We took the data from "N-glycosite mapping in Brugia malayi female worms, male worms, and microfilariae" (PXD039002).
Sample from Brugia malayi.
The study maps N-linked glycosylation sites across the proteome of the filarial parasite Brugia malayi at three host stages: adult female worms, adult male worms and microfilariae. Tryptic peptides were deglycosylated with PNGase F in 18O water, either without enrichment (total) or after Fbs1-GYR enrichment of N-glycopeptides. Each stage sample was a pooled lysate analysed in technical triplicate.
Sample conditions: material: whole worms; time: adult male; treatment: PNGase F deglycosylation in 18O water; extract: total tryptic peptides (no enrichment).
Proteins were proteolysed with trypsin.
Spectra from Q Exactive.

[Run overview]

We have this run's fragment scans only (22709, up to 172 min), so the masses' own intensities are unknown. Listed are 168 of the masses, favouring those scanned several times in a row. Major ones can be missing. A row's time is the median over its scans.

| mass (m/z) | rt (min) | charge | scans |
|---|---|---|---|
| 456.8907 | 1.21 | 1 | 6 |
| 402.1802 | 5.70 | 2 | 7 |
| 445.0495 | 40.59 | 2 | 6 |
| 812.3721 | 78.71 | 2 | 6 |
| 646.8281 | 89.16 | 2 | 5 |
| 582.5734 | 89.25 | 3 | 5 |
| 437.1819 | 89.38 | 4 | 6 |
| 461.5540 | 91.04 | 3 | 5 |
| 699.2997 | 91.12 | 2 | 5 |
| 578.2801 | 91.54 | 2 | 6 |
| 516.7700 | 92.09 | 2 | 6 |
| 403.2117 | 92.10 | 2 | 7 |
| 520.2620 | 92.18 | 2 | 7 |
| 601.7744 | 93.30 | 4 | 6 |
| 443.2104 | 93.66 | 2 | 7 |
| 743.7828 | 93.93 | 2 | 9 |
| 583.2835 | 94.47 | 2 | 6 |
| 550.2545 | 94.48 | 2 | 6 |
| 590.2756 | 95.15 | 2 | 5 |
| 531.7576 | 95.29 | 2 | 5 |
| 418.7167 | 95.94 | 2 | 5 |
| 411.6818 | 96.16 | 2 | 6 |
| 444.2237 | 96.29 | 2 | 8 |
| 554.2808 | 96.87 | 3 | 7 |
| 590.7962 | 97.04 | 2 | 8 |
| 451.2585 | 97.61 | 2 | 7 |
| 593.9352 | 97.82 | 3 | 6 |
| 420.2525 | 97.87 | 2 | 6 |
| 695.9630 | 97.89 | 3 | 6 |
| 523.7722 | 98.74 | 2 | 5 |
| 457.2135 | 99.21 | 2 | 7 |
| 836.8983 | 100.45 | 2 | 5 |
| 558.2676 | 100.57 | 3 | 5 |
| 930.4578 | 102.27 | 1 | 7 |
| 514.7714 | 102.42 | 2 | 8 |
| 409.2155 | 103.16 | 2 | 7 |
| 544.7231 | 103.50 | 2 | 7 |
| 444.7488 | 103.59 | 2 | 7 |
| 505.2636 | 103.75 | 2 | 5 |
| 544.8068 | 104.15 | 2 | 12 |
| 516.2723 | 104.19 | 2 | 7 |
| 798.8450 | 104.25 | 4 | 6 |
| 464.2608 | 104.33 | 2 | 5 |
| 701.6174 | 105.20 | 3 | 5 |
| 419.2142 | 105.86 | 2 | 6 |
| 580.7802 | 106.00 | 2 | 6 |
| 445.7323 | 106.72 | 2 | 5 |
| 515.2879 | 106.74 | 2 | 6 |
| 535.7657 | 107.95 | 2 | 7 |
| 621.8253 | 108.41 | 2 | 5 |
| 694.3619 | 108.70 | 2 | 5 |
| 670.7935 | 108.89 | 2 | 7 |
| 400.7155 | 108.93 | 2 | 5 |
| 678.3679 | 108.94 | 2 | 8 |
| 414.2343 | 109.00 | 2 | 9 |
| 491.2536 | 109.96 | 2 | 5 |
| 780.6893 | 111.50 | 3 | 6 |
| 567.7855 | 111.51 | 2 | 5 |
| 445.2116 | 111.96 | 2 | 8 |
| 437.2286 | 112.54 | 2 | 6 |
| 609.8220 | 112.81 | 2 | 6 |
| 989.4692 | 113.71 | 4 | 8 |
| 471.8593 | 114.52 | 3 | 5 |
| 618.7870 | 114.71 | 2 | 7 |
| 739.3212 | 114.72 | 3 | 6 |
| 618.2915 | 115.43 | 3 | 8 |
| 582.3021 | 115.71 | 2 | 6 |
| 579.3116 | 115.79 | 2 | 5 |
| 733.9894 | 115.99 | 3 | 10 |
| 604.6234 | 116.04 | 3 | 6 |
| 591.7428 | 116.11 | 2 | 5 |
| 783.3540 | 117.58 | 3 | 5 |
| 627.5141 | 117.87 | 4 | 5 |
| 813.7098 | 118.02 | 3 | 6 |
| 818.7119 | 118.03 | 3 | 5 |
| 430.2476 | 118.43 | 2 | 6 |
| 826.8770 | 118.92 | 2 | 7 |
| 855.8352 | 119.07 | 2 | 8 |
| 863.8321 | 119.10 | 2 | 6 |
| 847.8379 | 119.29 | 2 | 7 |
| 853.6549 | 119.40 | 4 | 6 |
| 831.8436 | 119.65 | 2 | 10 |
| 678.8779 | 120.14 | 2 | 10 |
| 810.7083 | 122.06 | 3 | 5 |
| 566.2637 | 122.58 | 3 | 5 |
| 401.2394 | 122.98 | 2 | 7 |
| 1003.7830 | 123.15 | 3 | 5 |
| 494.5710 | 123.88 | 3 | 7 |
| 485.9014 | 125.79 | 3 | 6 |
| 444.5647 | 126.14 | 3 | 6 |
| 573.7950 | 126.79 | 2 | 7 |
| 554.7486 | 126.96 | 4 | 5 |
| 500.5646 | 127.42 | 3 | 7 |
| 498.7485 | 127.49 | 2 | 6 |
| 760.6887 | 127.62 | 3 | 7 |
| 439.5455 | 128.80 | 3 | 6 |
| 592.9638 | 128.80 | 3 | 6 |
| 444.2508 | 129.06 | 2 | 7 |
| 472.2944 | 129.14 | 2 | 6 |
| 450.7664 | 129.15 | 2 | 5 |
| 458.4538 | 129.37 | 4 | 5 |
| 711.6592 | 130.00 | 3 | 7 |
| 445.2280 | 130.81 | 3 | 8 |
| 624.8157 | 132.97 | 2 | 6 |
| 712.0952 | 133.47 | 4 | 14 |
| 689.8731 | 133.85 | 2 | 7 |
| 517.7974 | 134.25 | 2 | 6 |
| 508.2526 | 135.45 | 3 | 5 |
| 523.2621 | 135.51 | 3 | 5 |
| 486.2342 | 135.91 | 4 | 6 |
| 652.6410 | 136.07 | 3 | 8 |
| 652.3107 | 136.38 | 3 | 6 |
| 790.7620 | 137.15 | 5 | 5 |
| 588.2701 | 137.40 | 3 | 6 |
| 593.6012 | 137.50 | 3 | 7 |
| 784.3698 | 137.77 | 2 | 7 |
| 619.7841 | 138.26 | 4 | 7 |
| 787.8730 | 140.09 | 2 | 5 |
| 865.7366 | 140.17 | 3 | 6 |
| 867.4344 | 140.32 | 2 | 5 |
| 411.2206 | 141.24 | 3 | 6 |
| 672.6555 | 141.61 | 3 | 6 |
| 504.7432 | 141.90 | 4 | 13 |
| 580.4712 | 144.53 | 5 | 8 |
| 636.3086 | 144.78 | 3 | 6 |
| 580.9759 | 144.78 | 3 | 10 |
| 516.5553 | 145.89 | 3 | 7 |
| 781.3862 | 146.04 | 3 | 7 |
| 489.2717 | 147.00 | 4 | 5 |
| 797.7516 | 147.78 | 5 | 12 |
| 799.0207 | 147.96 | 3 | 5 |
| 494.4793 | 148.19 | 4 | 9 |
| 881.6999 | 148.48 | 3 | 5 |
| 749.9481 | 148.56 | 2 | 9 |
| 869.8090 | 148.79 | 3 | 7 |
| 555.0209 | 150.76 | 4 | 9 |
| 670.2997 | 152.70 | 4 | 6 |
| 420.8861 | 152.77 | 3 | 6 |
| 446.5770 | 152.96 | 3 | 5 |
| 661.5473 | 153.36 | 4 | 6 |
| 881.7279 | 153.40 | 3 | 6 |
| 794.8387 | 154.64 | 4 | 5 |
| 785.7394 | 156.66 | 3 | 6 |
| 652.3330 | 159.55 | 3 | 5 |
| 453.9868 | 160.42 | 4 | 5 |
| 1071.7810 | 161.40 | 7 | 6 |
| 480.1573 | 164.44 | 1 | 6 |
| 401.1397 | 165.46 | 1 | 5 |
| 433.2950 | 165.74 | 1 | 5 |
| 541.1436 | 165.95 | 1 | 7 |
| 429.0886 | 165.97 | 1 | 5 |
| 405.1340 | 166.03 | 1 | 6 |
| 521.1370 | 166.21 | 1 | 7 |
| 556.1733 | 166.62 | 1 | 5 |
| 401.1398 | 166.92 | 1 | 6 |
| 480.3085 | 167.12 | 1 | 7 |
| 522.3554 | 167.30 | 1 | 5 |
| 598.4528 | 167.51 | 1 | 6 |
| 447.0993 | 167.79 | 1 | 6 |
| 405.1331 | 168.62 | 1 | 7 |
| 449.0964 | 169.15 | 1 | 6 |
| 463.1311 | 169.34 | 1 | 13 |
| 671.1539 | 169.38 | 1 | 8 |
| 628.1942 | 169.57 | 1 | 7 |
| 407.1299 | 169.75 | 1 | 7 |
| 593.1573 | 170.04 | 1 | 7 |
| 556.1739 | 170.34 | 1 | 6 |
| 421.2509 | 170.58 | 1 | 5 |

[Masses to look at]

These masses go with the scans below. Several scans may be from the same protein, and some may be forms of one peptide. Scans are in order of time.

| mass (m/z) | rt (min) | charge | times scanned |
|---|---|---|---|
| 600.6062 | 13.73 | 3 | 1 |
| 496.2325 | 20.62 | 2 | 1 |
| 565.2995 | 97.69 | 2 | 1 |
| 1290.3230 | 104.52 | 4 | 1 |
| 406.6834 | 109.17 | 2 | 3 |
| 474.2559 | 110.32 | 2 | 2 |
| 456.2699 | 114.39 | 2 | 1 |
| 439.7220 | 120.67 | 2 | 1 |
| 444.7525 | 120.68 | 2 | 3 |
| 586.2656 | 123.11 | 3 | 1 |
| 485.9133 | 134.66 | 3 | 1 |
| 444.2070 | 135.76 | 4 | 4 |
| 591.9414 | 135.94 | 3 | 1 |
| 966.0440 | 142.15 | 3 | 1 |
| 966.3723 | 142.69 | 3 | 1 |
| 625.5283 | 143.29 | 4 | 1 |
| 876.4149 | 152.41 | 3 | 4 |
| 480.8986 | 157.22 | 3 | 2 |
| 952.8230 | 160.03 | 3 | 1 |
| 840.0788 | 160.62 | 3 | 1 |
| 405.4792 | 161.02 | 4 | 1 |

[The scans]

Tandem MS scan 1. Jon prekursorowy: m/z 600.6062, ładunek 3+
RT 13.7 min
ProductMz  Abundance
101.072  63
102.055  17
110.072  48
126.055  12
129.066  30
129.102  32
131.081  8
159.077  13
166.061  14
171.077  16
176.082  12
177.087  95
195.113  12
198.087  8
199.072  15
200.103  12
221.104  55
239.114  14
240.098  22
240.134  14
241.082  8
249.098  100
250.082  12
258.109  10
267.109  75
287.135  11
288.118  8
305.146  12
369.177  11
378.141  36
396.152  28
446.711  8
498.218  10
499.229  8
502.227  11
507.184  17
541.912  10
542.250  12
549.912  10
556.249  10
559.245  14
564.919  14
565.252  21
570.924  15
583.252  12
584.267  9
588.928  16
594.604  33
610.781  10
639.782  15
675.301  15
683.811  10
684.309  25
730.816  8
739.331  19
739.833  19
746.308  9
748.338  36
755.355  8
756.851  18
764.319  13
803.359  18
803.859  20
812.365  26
Peak annotations: y2 = 177.087, y3 = 305.146, b2 = 267.109, b3 = 396.152, b9(2+) = 584.267, b11(2+) = 684.309, b12(2+) = 748.338, b13(2+) = 812.365, y2-H2O = 159.077, y3-H2O = 287.135, y3-NH3 = 288.118, b2-H2O = 249.098, b3-H2O = 378.141, b4-H2O = 507.184, b6-H2O = 764.319, b7-H2O(2+) = 446.711, b10-H2O(2+) = 639.782, b11-H2O(2+) = 675.301, b12-H2O(2+) = 739.331, b13-H2O(2+) = 803.359, b13-NH3(2+) = 803.859, a1 = 102.055, a2 = 239.114, parent-H2O(3+) = 594.604, internal-AQ = 200.103, internal-EQ-H2O = 240.098, internal-EQ = 258.109, Q immonium = 101.072, H immonium = 110.072, b12-H2O(2+) isotope = 739.833
Proposed peptide: EHEEKEKEQEAQQSA
Match confidence: probable
Could also be: nothing close

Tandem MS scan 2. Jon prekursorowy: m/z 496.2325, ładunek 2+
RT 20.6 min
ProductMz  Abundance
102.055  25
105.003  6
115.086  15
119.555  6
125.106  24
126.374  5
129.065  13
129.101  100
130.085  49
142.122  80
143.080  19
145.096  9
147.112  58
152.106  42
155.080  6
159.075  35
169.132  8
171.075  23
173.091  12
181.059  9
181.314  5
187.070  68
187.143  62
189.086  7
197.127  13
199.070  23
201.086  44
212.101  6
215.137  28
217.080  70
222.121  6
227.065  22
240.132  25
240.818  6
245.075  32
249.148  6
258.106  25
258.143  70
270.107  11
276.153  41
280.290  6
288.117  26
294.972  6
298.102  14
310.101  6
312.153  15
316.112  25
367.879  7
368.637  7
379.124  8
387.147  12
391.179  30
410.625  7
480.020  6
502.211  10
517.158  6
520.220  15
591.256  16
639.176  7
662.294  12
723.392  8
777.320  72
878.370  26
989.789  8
Peak annotations: y1 = 147.112, y2 = 276.153, y3 = 391.179, y4 = 520.220, y5 = 591.256, y6 = 662.294, y7 = 777.320, y8 = 878.370, b2 = 215.137, y1-H2O = 129.101, y1-NH3 = 130.085, y2-H2O = 258.143, y4-H2O = 502.211, b2-H2O = 197.127, b3-H2O = 312.153, a2 = 187.143, internal-DAA = 258.106, internal-TDA-H2O = 270.107, internal-TDA = 288.117, internal-AED-H2O = 298.102, internal-AED = 316.112, internal-DAAE = 387.147, E immonium = 102.055
Proposed peptide: LTDAAEDEK
Match confidence: confident
Could also be: nothing close

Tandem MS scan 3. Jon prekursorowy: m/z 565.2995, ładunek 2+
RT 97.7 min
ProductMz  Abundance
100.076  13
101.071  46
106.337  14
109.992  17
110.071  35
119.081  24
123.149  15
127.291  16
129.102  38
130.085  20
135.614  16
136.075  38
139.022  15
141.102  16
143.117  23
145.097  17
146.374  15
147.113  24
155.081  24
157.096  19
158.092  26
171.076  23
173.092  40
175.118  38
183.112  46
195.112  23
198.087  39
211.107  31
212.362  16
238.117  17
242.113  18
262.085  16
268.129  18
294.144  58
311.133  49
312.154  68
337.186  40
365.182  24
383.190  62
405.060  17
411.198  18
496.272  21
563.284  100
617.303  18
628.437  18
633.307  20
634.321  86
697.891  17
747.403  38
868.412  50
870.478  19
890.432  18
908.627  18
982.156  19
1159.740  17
Peak annotations: -
Proposed peptide: unidentified

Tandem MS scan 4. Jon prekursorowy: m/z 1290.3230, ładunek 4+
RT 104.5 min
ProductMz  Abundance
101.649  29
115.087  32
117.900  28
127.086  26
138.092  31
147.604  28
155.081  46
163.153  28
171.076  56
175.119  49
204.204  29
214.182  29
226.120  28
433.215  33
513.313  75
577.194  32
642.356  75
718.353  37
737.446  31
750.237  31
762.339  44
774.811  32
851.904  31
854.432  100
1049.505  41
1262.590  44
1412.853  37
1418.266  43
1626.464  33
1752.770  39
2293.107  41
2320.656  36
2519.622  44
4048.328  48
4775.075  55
Peak annotations: -
Proposed peptide: no peptide assigned

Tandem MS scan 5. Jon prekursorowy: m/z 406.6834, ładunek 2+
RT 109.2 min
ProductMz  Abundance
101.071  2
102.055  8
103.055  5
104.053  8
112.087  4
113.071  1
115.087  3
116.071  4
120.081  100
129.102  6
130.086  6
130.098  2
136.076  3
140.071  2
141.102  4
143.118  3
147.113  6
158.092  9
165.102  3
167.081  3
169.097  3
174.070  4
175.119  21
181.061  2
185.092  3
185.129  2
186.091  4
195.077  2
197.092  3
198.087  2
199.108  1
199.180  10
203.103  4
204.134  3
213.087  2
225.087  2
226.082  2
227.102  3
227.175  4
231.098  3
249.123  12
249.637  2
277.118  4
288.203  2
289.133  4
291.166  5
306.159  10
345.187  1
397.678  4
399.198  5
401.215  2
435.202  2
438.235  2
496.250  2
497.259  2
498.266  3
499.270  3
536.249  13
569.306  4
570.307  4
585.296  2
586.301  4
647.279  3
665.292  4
Peak annotations: -
Proposed peptide: none found

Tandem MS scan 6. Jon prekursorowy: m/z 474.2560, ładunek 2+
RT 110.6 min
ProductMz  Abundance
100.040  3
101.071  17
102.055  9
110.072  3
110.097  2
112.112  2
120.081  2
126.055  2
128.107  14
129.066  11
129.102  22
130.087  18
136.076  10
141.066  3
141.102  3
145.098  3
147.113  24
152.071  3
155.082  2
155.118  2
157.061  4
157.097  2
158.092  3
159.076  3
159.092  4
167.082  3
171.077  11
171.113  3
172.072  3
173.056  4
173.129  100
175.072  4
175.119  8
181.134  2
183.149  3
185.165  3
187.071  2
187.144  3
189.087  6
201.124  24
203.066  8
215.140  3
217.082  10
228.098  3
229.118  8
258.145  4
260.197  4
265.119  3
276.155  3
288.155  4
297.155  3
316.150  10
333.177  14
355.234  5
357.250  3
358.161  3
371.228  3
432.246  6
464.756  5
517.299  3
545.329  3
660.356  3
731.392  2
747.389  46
Peak annotations: y1 = 147.113, y2 = 276.155, y3 = 333.177, y4 = 432.246, y5 = 545.329, y6 = 660.356, y7 = 747.389, b2 = 201.124, b3 = 288.155, y1-H2O = 129.102, y1-NH3 = 130.087, y2-H2O = 258.145, y3-NH3 = 316.150, a2 = 173.129, internal-VG = 157.097, internal-GE-CO = 159.076, internal-SD-CO = 175.072, internal-GE = 187.071, internal-SD = 203.066, internal-DL = 229.118, E immonium = 102.055
Proposed peptide: TVSDLVGEK
Match confidence: confident
Could also be: nothing close

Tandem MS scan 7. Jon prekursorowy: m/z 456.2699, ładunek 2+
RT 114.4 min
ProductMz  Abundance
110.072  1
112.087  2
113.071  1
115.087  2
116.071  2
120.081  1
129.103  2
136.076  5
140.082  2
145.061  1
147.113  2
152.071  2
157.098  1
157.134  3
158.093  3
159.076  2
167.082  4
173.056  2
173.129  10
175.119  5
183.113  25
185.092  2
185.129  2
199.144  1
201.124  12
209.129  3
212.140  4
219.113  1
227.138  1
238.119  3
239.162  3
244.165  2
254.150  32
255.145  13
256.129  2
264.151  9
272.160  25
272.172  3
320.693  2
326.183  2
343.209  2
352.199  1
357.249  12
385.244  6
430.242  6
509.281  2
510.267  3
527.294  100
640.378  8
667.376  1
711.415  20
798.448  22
Peak annotations: y1 = 175.119, y2 = 272.172, y3 = 343.209, y4 = 430.242, y5 = 527.294, y5(2+) = 264.151, y6(2+) = 320.693, y7 = 711.415, y8 = 798.448, b2 = 201.124, b3 = 272.160, b4 = 385.244, y1-NH3 = 158.093, y2-NH3 = 255.145, y3-NH3 = 326.183, y5-H2O = 509.281, y5-NH3 = 510.267, b2-H2O = 183.113, b3-H2O = 254.150, a2 = 173.129, a3 = 244.165, a4 = 357.249, internal-PS-CO = 157.098, internal-AL-CO = 157.134, internal-SA = 159.076, internal-PS-H2O = 167.082, internal-PS = 185.092, internal-AL = 185.129, internal-PSA-H2O = 238.119, internal-PSA = 256.129, R-NH3 immonium = 112.087
Proposed peptide: ISALPSAPR
Match confidence: confident
Could also be: nothing close

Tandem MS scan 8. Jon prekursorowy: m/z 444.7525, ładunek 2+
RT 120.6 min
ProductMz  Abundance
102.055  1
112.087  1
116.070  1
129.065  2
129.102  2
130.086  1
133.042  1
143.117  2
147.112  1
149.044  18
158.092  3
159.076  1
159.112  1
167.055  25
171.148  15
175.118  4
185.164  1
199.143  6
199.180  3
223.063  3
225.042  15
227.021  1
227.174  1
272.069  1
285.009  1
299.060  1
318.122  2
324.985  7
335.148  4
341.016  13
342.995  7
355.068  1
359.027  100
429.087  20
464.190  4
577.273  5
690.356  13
Peak annotations: y1 = 175.118, y2 = 335.148, y3 = 464.190, y4 = 577.273, y5 = 690.356, b2 = 199.143, y1-NH3 = 158.092, y2-NH3 = 318.122, a2 = 171.148, E immonium = 102.055, R-NH3 immonium = 112.087, C(cam) immonium = 133.042
Proposed peptide: VVLIEC(+57.02)R
Match confidence: confident
Could also be: nothing close

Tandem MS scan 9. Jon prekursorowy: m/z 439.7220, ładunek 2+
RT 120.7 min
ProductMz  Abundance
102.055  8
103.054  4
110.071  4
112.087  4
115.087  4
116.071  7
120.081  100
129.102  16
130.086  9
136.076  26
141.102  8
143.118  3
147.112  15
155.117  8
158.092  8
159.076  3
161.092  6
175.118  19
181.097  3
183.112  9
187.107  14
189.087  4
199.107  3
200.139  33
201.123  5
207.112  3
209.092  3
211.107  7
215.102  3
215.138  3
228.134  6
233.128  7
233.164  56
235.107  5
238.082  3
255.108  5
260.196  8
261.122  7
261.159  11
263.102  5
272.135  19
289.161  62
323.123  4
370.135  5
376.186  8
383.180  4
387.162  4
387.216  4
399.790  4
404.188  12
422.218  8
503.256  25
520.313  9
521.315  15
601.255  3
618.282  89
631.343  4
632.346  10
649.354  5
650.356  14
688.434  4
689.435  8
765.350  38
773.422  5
Peak annotations: y1 = 175.118, y2 = 289.161, y3 = 404.188, y4 = 503.256, y5 = 618.282, y6 = 765.350, y6(2+) = 383.180, b2 = 261.159, b3 = 376.186, y1-NH3 = 158.092, y2-NH3 = 272.135, y3-NH3 = 387.162, y5-NH3 = 601.255, a2 = 233.164, internal-DV-CO = 187.107, internal-DV = 215.102, internal-FD-CO = 235.107, internal-FD = 263.102, R-NH3 immonium = 112.087, F immonium = 120.081
Proposed peptide: LFDVDNR
Match confidence: confident
Could also be: nothing close

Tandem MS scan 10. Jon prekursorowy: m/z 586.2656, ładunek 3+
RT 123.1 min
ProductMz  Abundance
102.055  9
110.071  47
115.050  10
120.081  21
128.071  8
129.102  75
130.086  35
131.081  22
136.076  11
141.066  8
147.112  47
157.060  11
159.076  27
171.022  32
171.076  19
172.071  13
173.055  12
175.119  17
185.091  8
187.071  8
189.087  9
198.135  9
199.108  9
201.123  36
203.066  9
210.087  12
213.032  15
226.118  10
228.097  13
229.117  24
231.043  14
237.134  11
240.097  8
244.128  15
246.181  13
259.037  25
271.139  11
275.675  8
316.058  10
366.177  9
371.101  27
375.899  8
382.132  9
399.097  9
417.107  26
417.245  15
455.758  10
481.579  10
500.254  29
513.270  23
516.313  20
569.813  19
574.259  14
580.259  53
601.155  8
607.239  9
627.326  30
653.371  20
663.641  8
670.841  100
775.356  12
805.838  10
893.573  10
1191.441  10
Peak annotations: y1 = 147.112, y2 = 246.181, y4 = 417.245, y5 = 516.313, y6 = 653.371, y8(2+) = 455.758, y9(2+) = 513.270, y10(2+) = 569.813, y11(2+) = 627.326, y12(2+) = 670.841, y14(3+) = 500.254, b2 = 259.037, b3 = 316.058, b4 = 417.107, b15(2+) = 805.838, y1-H2O = 129.102, y1-NH3 = 130.086, b4-H2O = 399.097, b6-H2O = 601.155, a2 = 231.043, parent-H2O(3+) = 580.259, internal-GT-CO = 131.081, internal-GT-H2O = 141.066, internal-GT = 159.076, internal-TS-H2O = 171.076, internal-GN = 172.071, internal-DG = 173.055, internal-TS = 189.087, internal-DI-CO = 201.123, internal-SD = 203.066, internal-DI = 229.117, internal-HV = 237.134, internal-DK = 244.128, internal-VGN = 271.139, internal-EHV = 366.177, E immonium = 102.055, H immonium = 110.071
Proposed peptide: C(+39.99)DGTSDIDKEHVGNVK
Match confidence: likely
Could also be: nothing close

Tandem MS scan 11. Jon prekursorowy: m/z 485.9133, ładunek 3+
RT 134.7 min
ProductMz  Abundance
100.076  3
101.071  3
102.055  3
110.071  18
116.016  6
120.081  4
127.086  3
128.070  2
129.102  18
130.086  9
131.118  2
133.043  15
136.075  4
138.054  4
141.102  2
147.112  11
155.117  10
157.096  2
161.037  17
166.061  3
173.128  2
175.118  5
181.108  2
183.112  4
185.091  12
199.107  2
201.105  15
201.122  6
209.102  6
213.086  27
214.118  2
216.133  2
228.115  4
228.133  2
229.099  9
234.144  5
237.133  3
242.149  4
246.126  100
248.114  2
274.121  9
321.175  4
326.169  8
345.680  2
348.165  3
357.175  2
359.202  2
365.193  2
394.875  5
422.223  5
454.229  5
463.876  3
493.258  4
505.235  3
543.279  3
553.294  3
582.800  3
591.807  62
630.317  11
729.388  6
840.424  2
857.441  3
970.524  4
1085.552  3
Peak annotations: y1 = 147.112, y2 = 234.144, y3 = 321.175, y4 = 422.223, y5 = 493.258, y6 = 630.317, y7 = 729.388, y7(2+) = 365.193, y8 = 857.441, y9 = 970.524, y10 = 1085.552, y10(2+) = 543.279, y11(2+) = 591.807, y11(3+) = 394.875, b2 = 274.121, y1-H2O = 129.102, y1-NH3 = 130.086, y2-H2O = 216.133, y8-NH3 = 840.424, y11-H2O(2+) = 582.800, a1 = 133.043, a2 = 246.126, internal-HA-CO = 181.108, internal-PD-CO = 185.091, internal-HA = 209.102, internal-PD = 213.086, internal-QV = 228.133, internal-VH = 237.133, internal-LQ = 242.149, internal-IPD = 326.169, internal-DLQ = 357.175, internal-PDLQ = 454.229, internal-PDLQV = 553.294, Q immonium = 101.071, H immonium = 110.071
Proposed peptide: C(+57.02)IPDLQVHATSSK
Match confidence: confident
Could also be: nothing close

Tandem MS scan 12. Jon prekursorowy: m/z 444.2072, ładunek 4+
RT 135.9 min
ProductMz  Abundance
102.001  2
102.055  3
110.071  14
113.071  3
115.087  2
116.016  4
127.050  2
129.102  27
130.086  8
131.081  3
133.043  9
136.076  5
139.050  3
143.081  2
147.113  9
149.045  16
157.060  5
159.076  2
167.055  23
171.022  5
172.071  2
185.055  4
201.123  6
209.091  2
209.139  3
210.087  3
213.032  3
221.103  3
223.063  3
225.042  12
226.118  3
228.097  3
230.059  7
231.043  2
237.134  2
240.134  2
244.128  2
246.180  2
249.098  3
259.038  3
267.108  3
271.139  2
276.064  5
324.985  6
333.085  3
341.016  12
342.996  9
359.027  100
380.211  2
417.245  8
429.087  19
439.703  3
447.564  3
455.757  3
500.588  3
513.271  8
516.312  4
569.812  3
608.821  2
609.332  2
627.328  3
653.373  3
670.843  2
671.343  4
Peak annotations: y1 = 147.113, y2 = 246.180, y4 = 417.245, y5 = 516.312, y6 = 653.373, y8(2+) = 455.757, y9(2+) = 513.271, y10(2+) = 569.812, y10(3+) = 380.211, y11(2+) = 627.328, y12(2+) = 670.843, y12(3+) = 447.564, b2 = 276.064, b3 = 333.085, y1-H2O = 129.102, y1-NH3 = 130.086, a1 = 133.043, parent-H2O(4+) = 439.703, internal-VGN = 271.139, E immonium = 102.055, H immonium = 110.071
Proposed peptide: C(+57.02)DGTSDIDKEHVGNVK
Match confidence: confident
Could also be: nothing close

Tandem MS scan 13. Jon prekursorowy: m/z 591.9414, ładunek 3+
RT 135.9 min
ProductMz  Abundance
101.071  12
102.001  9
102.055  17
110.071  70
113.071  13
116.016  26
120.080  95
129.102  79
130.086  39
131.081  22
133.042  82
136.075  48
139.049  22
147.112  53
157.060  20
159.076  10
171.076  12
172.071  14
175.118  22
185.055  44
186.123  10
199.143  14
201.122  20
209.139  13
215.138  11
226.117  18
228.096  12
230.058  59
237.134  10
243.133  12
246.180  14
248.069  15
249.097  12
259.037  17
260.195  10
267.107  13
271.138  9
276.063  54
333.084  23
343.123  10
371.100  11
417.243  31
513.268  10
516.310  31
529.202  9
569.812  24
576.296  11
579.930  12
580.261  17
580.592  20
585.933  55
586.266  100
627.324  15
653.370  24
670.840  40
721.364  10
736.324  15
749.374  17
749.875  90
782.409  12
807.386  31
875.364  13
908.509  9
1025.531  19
Same neutral mass as scan 12, in a different charge state and at about the same time. The peaks in common include that scan's y2, y4, y5, y6, y9(2+), y10(2+), y11(2+) and y12(2+).
Peak annotations: y1 = 147.112, y2 = 246.180, y4 = 417.243, y5 = 516.310, y6 = 653.370, y7 = 782.409, y9 = 1025.531, y9(2+) = 513.268, y10(2+) = 569.812, y11(2+) = 627.324, y12(2+) = 670.840, y13(2+) = 721.364, y14(2+) = 749.875, y15(2+) = 807.386, b2 = 276.063, b3 = 333.084, y1-H2O = 129.102, y1-NH3 = 130.086, a1 = 133.042, a2 = 248.069, parent-H2O(3+) = 585.933, parent-NH3(3+) = 586.266, internal-GT-CO = 131.081, internal-GT = 159.076, internal-GN = 172.071, internal-HV-CO = 209.139, internal-HV = 237.134, internal-EH-H2O = 249.097, internal-EH = 267.107, internal-VGN = 271.138, E immonium = 102.055, H immonium = 110.071
Proposed peptide: C(+57.02)DGTSDIDKEHVGNVK
Match confidence: confident
Could also be: nothing close

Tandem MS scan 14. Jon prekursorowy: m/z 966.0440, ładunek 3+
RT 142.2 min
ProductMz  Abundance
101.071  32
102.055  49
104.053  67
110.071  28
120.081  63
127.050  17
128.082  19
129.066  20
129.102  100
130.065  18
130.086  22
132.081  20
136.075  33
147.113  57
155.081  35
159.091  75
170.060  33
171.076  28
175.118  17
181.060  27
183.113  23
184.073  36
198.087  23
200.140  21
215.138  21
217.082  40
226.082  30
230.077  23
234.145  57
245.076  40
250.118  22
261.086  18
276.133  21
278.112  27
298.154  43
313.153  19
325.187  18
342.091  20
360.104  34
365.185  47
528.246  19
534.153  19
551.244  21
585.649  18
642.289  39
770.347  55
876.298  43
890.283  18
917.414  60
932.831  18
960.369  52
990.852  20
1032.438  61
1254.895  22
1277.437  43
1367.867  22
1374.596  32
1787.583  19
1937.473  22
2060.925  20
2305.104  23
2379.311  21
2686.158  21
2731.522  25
Peak annotations: y1 = 147.113, y2 = 234.145, y3 = 365.185, y4 = 528.246, y5 = 642.289, y6 = 770.347, y7 = 917.414, y8 = 1032.438, y12 = 1374.596, b10 = 1277.437, b15(2+) = 876.298, b16(2+) = 932.831, y1-H2O = 129.102, y1-NH3 = 130.086, b2-NH3 = 298.154, parent-NH3(3+) = 960.369, internal-DE-CO = 217.082, internal-GGD = 230.077, internal-DE = 245.076, internal-NY-CO = 250.118, internal-FQ = 276.133, internal-NY = 278.112, internal-DED-H2O = 342.091, internal-DED = 360.104, Q immonium = 101.071, E immonium = 102.055, M immonium = 104.053, F immonium = 120.081, Y immonium = 136.075, W immonium = 159.091
Proposed peptide: WKDEDEDEDDMNGGDLDFQNYMSK
Match confidence: probable
Could also be: nothing close

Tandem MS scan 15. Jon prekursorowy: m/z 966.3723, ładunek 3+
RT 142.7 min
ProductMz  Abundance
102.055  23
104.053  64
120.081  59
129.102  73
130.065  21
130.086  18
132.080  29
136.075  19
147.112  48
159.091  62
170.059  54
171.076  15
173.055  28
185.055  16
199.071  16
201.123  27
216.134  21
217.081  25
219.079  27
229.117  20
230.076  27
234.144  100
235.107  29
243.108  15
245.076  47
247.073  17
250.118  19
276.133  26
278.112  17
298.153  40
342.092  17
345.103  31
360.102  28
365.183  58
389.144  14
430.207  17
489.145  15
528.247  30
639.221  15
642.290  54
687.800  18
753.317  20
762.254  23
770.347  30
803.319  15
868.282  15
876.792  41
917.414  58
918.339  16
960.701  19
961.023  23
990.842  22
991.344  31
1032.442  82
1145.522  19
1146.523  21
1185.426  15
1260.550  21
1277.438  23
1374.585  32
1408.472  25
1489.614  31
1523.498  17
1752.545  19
Against scan 14, this peptide measures about 0.98 Da heavier. Recurring here: scan 14's y2, y3, y4, y5, y6, y7, y8 and y12. Moved by the same mass, divided by the ion's charge: that scan's b15(2+) to 876.792.
Peak annotations: y1 = 147.112, y2 = 234.144, y3 = 365.183, y4 = 528.247, y5 = 642.290, y6 = 770.347, y7 = 917.414, y8 = 1032.442, y9 = 1145.522, y10 = 1260.550, y12 = 1374.585, y12(2+) = 687.800, y13 = 1489.614, b3 = 430.207, b6 = 803.319, b7 = 918.339, b10 = 1277.438, b10(2+) = 639.221, b11 = 1408.472, b12 = 1523.498, b12(2+) = 762.254, b15(2+) = 876.792, b17(2+) = 990.842, b20(2+) = 1185.426, y1-H2O = 129.102, y1-NH3 = 130.086, y2-H2O = 216.134, y6-NH3 = 753.317, b2-NH3 = 298.153, b15-NH3(2+) = 868.282, parent-NH3(3+) = 960.701, internal-N(+0.98)G = 173.055, internal-DL-CO = 201.123, internal-DE-CO = 217.081, internal-MS = 219.079, internal-DL = 229.117, internal-N(+0.98)GG = 230.076, internal-QN = 243.108, internal-DE = 245.076, internal-DM = 247.073, internal-NY-CO = 250.118, internal-FQ = 276.133, internal-NY = 278.112, internal-DED-H2O = 342.092, internal-N(+0.98)GGD = 345.103, internal-DED = 360.102, internal-DEDE = 489.145, E immonium = 102.055, M immonium = 104.053, F immonium = 120.081, Y immonium = 136.075, W immonium = 159.091, b17(2+) isotope = 991.344, y9 isotope = 1146.523
Proposed peptide: WKDEDEDEDDMN(+0.98)GGDLDFQNYMSK
Match confidence: confident
Could also be: nothing close

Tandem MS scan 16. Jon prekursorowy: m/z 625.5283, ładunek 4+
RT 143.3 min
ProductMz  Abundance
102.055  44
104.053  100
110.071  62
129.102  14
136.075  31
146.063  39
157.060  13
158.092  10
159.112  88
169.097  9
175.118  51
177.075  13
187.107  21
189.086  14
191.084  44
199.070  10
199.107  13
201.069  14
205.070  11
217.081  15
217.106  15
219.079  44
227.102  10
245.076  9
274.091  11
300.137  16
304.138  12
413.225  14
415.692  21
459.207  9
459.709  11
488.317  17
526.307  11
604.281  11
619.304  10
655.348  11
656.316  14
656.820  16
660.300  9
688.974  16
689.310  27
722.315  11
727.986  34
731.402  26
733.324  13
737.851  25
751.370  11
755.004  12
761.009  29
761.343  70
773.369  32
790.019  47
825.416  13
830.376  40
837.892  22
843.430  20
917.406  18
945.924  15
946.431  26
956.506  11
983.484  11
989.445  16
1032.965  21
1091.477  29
Peak annotations: y1 = 175.118, y4 = 488.317, y6 = 731.402, y8 = 983.484, y11(2+) = 656.316, y12(2+) = 737.851, y13(2+) = 773.369, y14(2+) = 837.892, y16(2+) = 945.924, y17(2+) = 989.445, y18(2+) = 1032.965, y18(3+) = 688.974, b2 = 219.079, y1-NH3 = 158.092, b2-H2O = 201.069, b3-H2O = 300.137, a2 = 191.084, internal-SV-CO = 159.112, internal-SV-H2O = 169.097, internal-SV = 187.107, internal-SE-CO = 189.086, internal-SE-H2O = 199.070, internal-SE = 217.081, E immonium = 102.055, M immonium = 104.053, H immonium = 110.071, Y immonium = 136.075, y11(2+) isotope = 656.820, y18(3+) isotope = 689.310, y16(2+) isotope = 946.431
Proposed peptide: MSVN(+0.98)SSSEEAYGRDHDNELTVR picked at isotope +2
Match confidence: probable
Could also be: nothing close

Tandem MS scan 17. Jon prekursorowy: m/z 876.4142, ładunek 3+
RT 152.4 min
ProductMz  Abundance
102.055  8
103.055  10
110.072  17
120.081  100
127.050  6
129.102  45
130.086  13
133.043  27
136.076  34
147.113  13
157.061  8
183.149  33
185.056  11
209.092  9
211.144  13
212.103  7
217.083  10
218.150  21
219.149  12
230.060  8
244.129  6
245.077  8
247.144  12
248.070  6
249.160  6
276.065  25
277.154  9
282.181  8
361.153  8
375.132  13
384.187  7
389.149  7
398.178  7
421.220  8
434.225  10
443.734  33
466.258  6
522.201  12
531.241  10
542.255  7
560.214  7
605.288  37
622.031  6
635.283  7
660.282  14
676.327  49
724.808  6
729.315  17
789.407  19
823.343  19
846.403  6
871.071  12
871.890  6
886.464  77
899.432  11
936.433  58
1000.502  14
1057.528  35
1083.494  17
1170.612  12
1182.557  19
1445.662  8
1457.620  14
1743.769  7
Peak annotations: y1 = 147.113, y2 = 218.150, y4 = 434.225, y6 = 605.288, y7 = 676.327, y8 = 789.407, y9 = 886.464, y9(2+) = 443.734, y10 = 1000.502, y11 = 1057.528, y12 = 1170.612, y14 = 1445.662, y16(2+) = 846.403, b5 = 531.241, b6 = 660.282, b7 = 823.343, b8 = 936.433, b9 = 1083.494, b9(2+) = 542.255, b10 = 1182.557, b12 = 1457.620, b12(2+) = 729.315, y1-H2O = 129.102, y1-NH3 = 130.086, b4-H2O = 384.187, internal-PL-CO = 183.149, internal-PL = 211.144, internal-NP = 212.103, internal-SE = 217.083, internal-FV-CO = 219.149, internal-KD = 244.129, internal-DE = 245.077, internal-FV = 247.144, internal-C(+57.02)D-CO = 248.070, internal-YI-CO = 249.160, internal-C(+57.02)D = 276.065, internal-YI = 277.154, internal-PLA = 282.181, internal-VC(+57.02)D = 375.132, internal-C(+57.02)DI = 389.149, internal-FVC(+57.02)D = 522.201, E immonium = 102.055, F immonium = 120.081, C(cam) immonium = 133.043, Y immonium = 136.076
Proposed peptide: TGKDEEYIFVC(+57.02)DIGNPLAGNSEAK
Match confidence: confident
Could also be: nothing close

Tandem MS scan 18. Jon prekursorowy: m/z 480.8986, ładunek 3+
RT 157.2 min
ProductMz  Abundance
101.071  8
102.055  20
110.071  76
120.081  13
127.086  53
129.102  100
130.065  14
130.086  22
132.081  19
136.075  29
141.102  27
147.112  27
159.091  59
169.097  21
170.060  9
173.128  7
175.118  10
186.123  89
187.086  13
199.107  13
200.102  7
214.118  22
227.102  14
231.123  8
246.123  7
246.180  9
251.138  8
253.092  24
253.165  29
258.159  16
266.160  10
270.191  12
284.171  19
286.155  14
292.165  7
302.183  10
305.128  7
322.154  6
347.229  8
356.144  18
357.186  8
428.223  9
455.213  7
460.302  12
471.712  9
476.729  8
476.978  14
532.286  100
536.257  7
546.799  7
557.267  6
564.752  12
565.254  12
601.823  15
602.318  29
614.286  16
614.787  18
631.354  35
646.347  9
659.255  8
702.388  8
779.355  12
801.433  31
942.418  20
Peak annotations: y1 = 147.112, y2 = 284.171, y3(2+) = 200.102, y4 = 536.257, y6 = 779.355, y7 = 942.418, y7(2+) = 471.712, y8(2+) = 564.752, y9(2+) = 614.286, b2 = 214.118, y1-H2O = 129.102, y1-NH3 = 130.086, y2-H2O = 266.160, a2 = 186.123, H immonium = 110.071, Y immonium = 136.075, W immonium = 159.091, y8(2+) isotope = 565.254, y9(2+) isotope = 614.787
Proposed peptide: NVVWYGWHDHK
Match confidence: confident
Could also be: nothing close
Probably mixed in: LRFDVAQYKPEEVTVK (4+), giving y2 = 246.180, b2 = 270.191, y3 = 347.229, b4 = 532.286, b5 = 631.354, b6 = 702.388, y7 = 801.433

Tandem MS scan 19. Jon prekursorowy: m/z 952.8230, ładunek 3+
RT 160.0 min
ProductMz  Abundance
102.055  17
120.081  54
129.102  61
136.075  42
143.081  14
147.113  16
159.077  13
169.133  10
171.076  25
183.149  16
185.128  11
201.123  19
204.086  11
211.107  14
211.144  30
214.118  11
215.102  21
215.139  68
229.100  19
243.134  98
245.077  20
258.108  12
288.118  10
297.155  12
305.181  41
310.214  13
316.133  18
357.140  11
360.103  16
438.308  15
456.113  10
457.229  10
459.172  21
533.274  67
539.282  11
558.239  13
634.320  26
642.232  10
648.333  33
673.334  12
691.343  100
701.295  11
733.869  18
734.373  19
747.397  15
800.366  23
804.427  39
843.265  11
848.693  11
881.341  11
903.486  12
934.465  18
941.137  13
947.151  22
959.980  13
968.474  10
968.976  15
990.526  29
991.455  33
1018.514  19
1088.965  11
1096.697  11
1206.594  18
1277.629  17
Peak annotations: y1 = 147.113, y3 = 305.181, y5 = 533.274, y6 = 634.320, y7 = 691.343, y8 = 804.427, y9 = 903.486, y10 = 990.526, y12 = 1206.594, y13 = 1277.629, b2 = 243.134, b4 = 457.229, b6 = 701.295, b7 = 800.366, b13(2+) = 733.869, y1-H2O = 129.102, y2-NH3 = 201.123, y7-H2O = 673.334, b18-H2O(2+) = 968.474, b18-NH3(2+) = 968.976, b19-NH3(2+) = 1018.514, a2 = 215.139, parent-NH3(3+) = 947.151, internal-GT = 159.077, internal-PL-CO = 183.149, internal-LA = 185.128, internal-PL = 211.144, internal-VN = 214.118, internal-VD = 215.102, internal-PM = 229.100, internal-DE = 245.077, internal-ADT = 288.118, internal-PLV = 310.214, internal-PMS = 316.133, internal-DED = 360.103, internal-VKPL = 438.308, internal-VDED = 459.172, internal-PLVND = 539.282, E immonium = 102.055, b13(2+) isotope = 734.373
Proposed peptide: IEVDEDVKPLVNDLADTSVLGTPMSAK
Match confidence: confident
Could also be: nothing close

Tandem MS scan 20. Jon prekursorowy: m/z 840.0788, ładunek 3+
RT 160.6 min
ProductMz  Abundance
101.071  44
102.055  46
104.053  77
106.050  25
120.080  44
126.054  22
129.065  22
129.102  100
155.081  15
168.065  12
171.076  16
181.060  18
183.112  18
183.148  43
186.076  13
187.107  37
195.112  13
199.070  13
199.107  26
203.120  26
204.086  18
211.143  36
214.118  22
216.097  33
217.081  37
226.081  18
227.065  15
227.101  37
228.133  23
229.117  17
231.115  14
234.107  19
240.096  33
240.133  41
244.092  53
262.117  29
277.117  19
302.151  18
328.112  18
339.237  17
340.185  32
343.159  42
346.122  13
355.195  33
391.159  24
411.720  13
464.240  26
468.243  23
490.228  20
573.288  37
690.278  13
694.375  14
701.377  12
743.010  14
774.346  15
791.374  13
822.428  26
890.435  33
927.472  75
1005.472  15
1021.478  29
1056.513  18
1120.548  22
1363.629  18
Peak annotations: y1 = 106.050, y2 = 234.107, y5 = 573.288, y6 = 701.377, y8 = 927.472, y8(2+) = 464.240, y9 = 1056.513, b3 = 302.151, b7 = 791.374, b8 = 890.435, b9 = 1021.478, b10 = 1120.548, b12 = 1363.629, y2-H2O = 216.097, y2-NH3 = 217.081, y3-NH3 = 346.122, b7-NH3 = 774.346, internal-KPI = 339.237, internal-PIE = 340.185, internal-VQD = 343.159, internal-PEK = 355.195, internal-NFE = 391.159, internal-PIEQ = 468.243, internal-VNFE = 490.228, internal-PEKPIE = 694.375, Q immonium = 101.071, E immonium = 102.055, M immonium = 104.053, F immonium = 120.080
Proposed peptide: LGMVNFEVMVQDVEPEKPIEQS
Match confidence: confident
Could also be: nothing close

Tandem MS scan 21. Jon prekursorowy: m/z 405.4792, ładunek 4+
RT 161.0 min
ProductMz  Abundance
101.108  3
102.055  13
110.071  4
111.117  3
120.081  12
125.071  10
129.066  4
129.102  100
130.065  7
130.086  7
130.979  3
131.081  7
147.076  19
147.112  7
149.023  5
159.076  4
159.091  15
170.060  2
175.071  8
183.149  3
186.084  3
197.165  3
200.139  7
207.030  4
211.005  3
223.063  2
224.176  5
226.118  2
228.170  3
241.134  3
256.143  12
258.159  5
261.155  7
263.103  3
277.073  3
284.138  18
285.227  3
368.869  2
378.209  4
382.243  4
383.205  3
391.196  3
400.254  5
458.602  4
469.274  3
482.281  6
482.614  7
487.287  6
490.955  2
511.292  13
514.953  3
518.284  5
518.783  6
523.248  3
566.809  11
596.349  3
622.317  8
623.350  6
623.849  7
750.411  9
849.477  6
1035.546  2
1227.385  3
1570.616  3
Peak annotations: y1 = 147.112, y2 = 261.155, y2(2+) = 131.081, y4 = 523.248, y5 = 622.317, y6 = 750.411, y7 = 849.477, y8(2+) = 518.284, y9(2+) = 566.809, y9(3+) = 378.209, y10(2+) = 623.350, y11(3+) = 458.602, y12(3+) = 482.281, y13(3+) = 511.292, b2 = 175.071, b5 = 487.287, y1-H2O = 129.102, y1-NH3 = 130.086, y3-NH3 = 391.196, b5-H2O = 469.274, a2 = 147.076, internal-PWV = 383.205, internal-SAKL = 400.254, K immonium = 101.108, F immonium = 120.081, W immonium = 159.091, y12(3+) isotope = 482.614, y10(2+) isotope = 623.849
Proposed peptide: SSAKLPWVKVDFNK
Match confidence: confident
Could also be: nothing close

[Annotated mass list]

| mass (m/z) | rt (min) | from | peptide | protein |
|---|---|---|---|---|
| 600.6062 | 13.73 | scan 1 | EHEEKEKEQEAQQSA | bma-pas-3 |
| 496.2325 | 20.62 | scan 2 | LTDAAEDEK | Bma-atp-5 |
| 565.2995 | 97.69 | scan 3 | unlabelled | - |
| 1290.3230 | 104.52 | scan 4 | unlabelled | - |
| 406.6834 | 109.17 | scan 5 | unlabelled | - |
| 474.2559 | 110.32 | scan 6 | TVSDLVGEK | Bma-atp-5 |
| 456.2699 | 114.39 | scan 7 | ISALPSAPR | bma-pat-2.1 |
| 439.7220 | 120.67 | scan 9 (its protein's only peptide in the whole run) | LFDVDNR | cox2 (rests on one peptide) |
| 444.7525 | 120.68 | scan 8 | VVLIEC(+57.02)R | Bm4435 (A0A4E9EYK4) |
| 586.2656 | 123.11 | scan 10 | C(+39.99)DGTSDIDKEHVGNVK (uncertain) | Bm4435 (A0A4E9EYK4), if the peptide is right |
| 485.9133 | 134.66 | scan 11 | C(+57.02)IPDLQVHATSSK | bma-pat-2.1 |
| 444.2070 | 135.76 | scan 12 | C(+57.02)DGTSDIDKEHVGNVK | Bm4435 (A0A4E9EYK4) |
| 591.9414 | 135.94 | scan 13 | C(+57.02)DGTSDIDKEHVGNVK | Bm4435 (A0A4E9EYK4) |
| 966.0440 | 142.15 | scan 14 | WKDEDEDEDDMNGGDLDFQNYMSK | Bma-daf-41 |
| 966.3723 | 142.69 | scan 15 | WKDEDEDEDDMN(+0.98)GGDLDFQNYMSK | Bma-daf-41 |
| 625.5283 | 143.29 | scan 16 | MSVN(+0.98)SSSEEAYGRDHDNELTVR picked at isotope +2 | bma-pat-2.1 |
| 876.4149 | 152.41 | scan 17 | TGKDEEYIFVC(+57.02)DIGNPLAGNSEAK | bma-pat-2.1 |
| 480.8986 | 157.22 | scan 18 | NVVWYGWHDHK | bma-aagr-4 |
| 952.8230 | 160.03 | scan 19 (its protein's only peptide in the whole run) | IEVDEDVKPLVNDLADTSVLGTPMSAK | Bm14022 (A0A1P6BMR6) (rests on one peptide) |
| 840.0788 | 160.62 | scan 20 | LGMVNFEVMVQDVEPEKPIEQS | Bm4435 (A0A4E9EYK4) |
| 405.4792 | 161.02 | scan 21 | SSAKLPWVKVDFNK | Bma-daf-41 |

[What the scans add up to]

- Scans 2 and 6: 2 peptides of ATP synthase subunit d, mitochondrial (Bma-atp-5, A0A0J9XXH7). These scans cover residues 15-23 and 111-119 of its 191 residues.
- Scans 7, 11, 16 and 17: 4 peptides of BMA-PAT-2 (bma-pat-2.1, A0A0I9R2P5). These scans cover residues 546-558, 618-641, 662-683 and 944-952 of its 1003 residues.
- Scans 8, 12, 13 and 20: 3 peptides of Bm4435 (Bm4435, A0A4E9EYK4). These scans cover residues 239-254, 291-297 and 311-332 of its 333 residues. Scan 10 may belong here too.
- Scans 14, 15 and 21: 2 peptides of Hypothetical 19.4 kDa protein ZC395.10 in chromosome III, putative (Bma-daf-41, A0A4E9FFC5). These scans cover residues 96-133 of its 196 residues.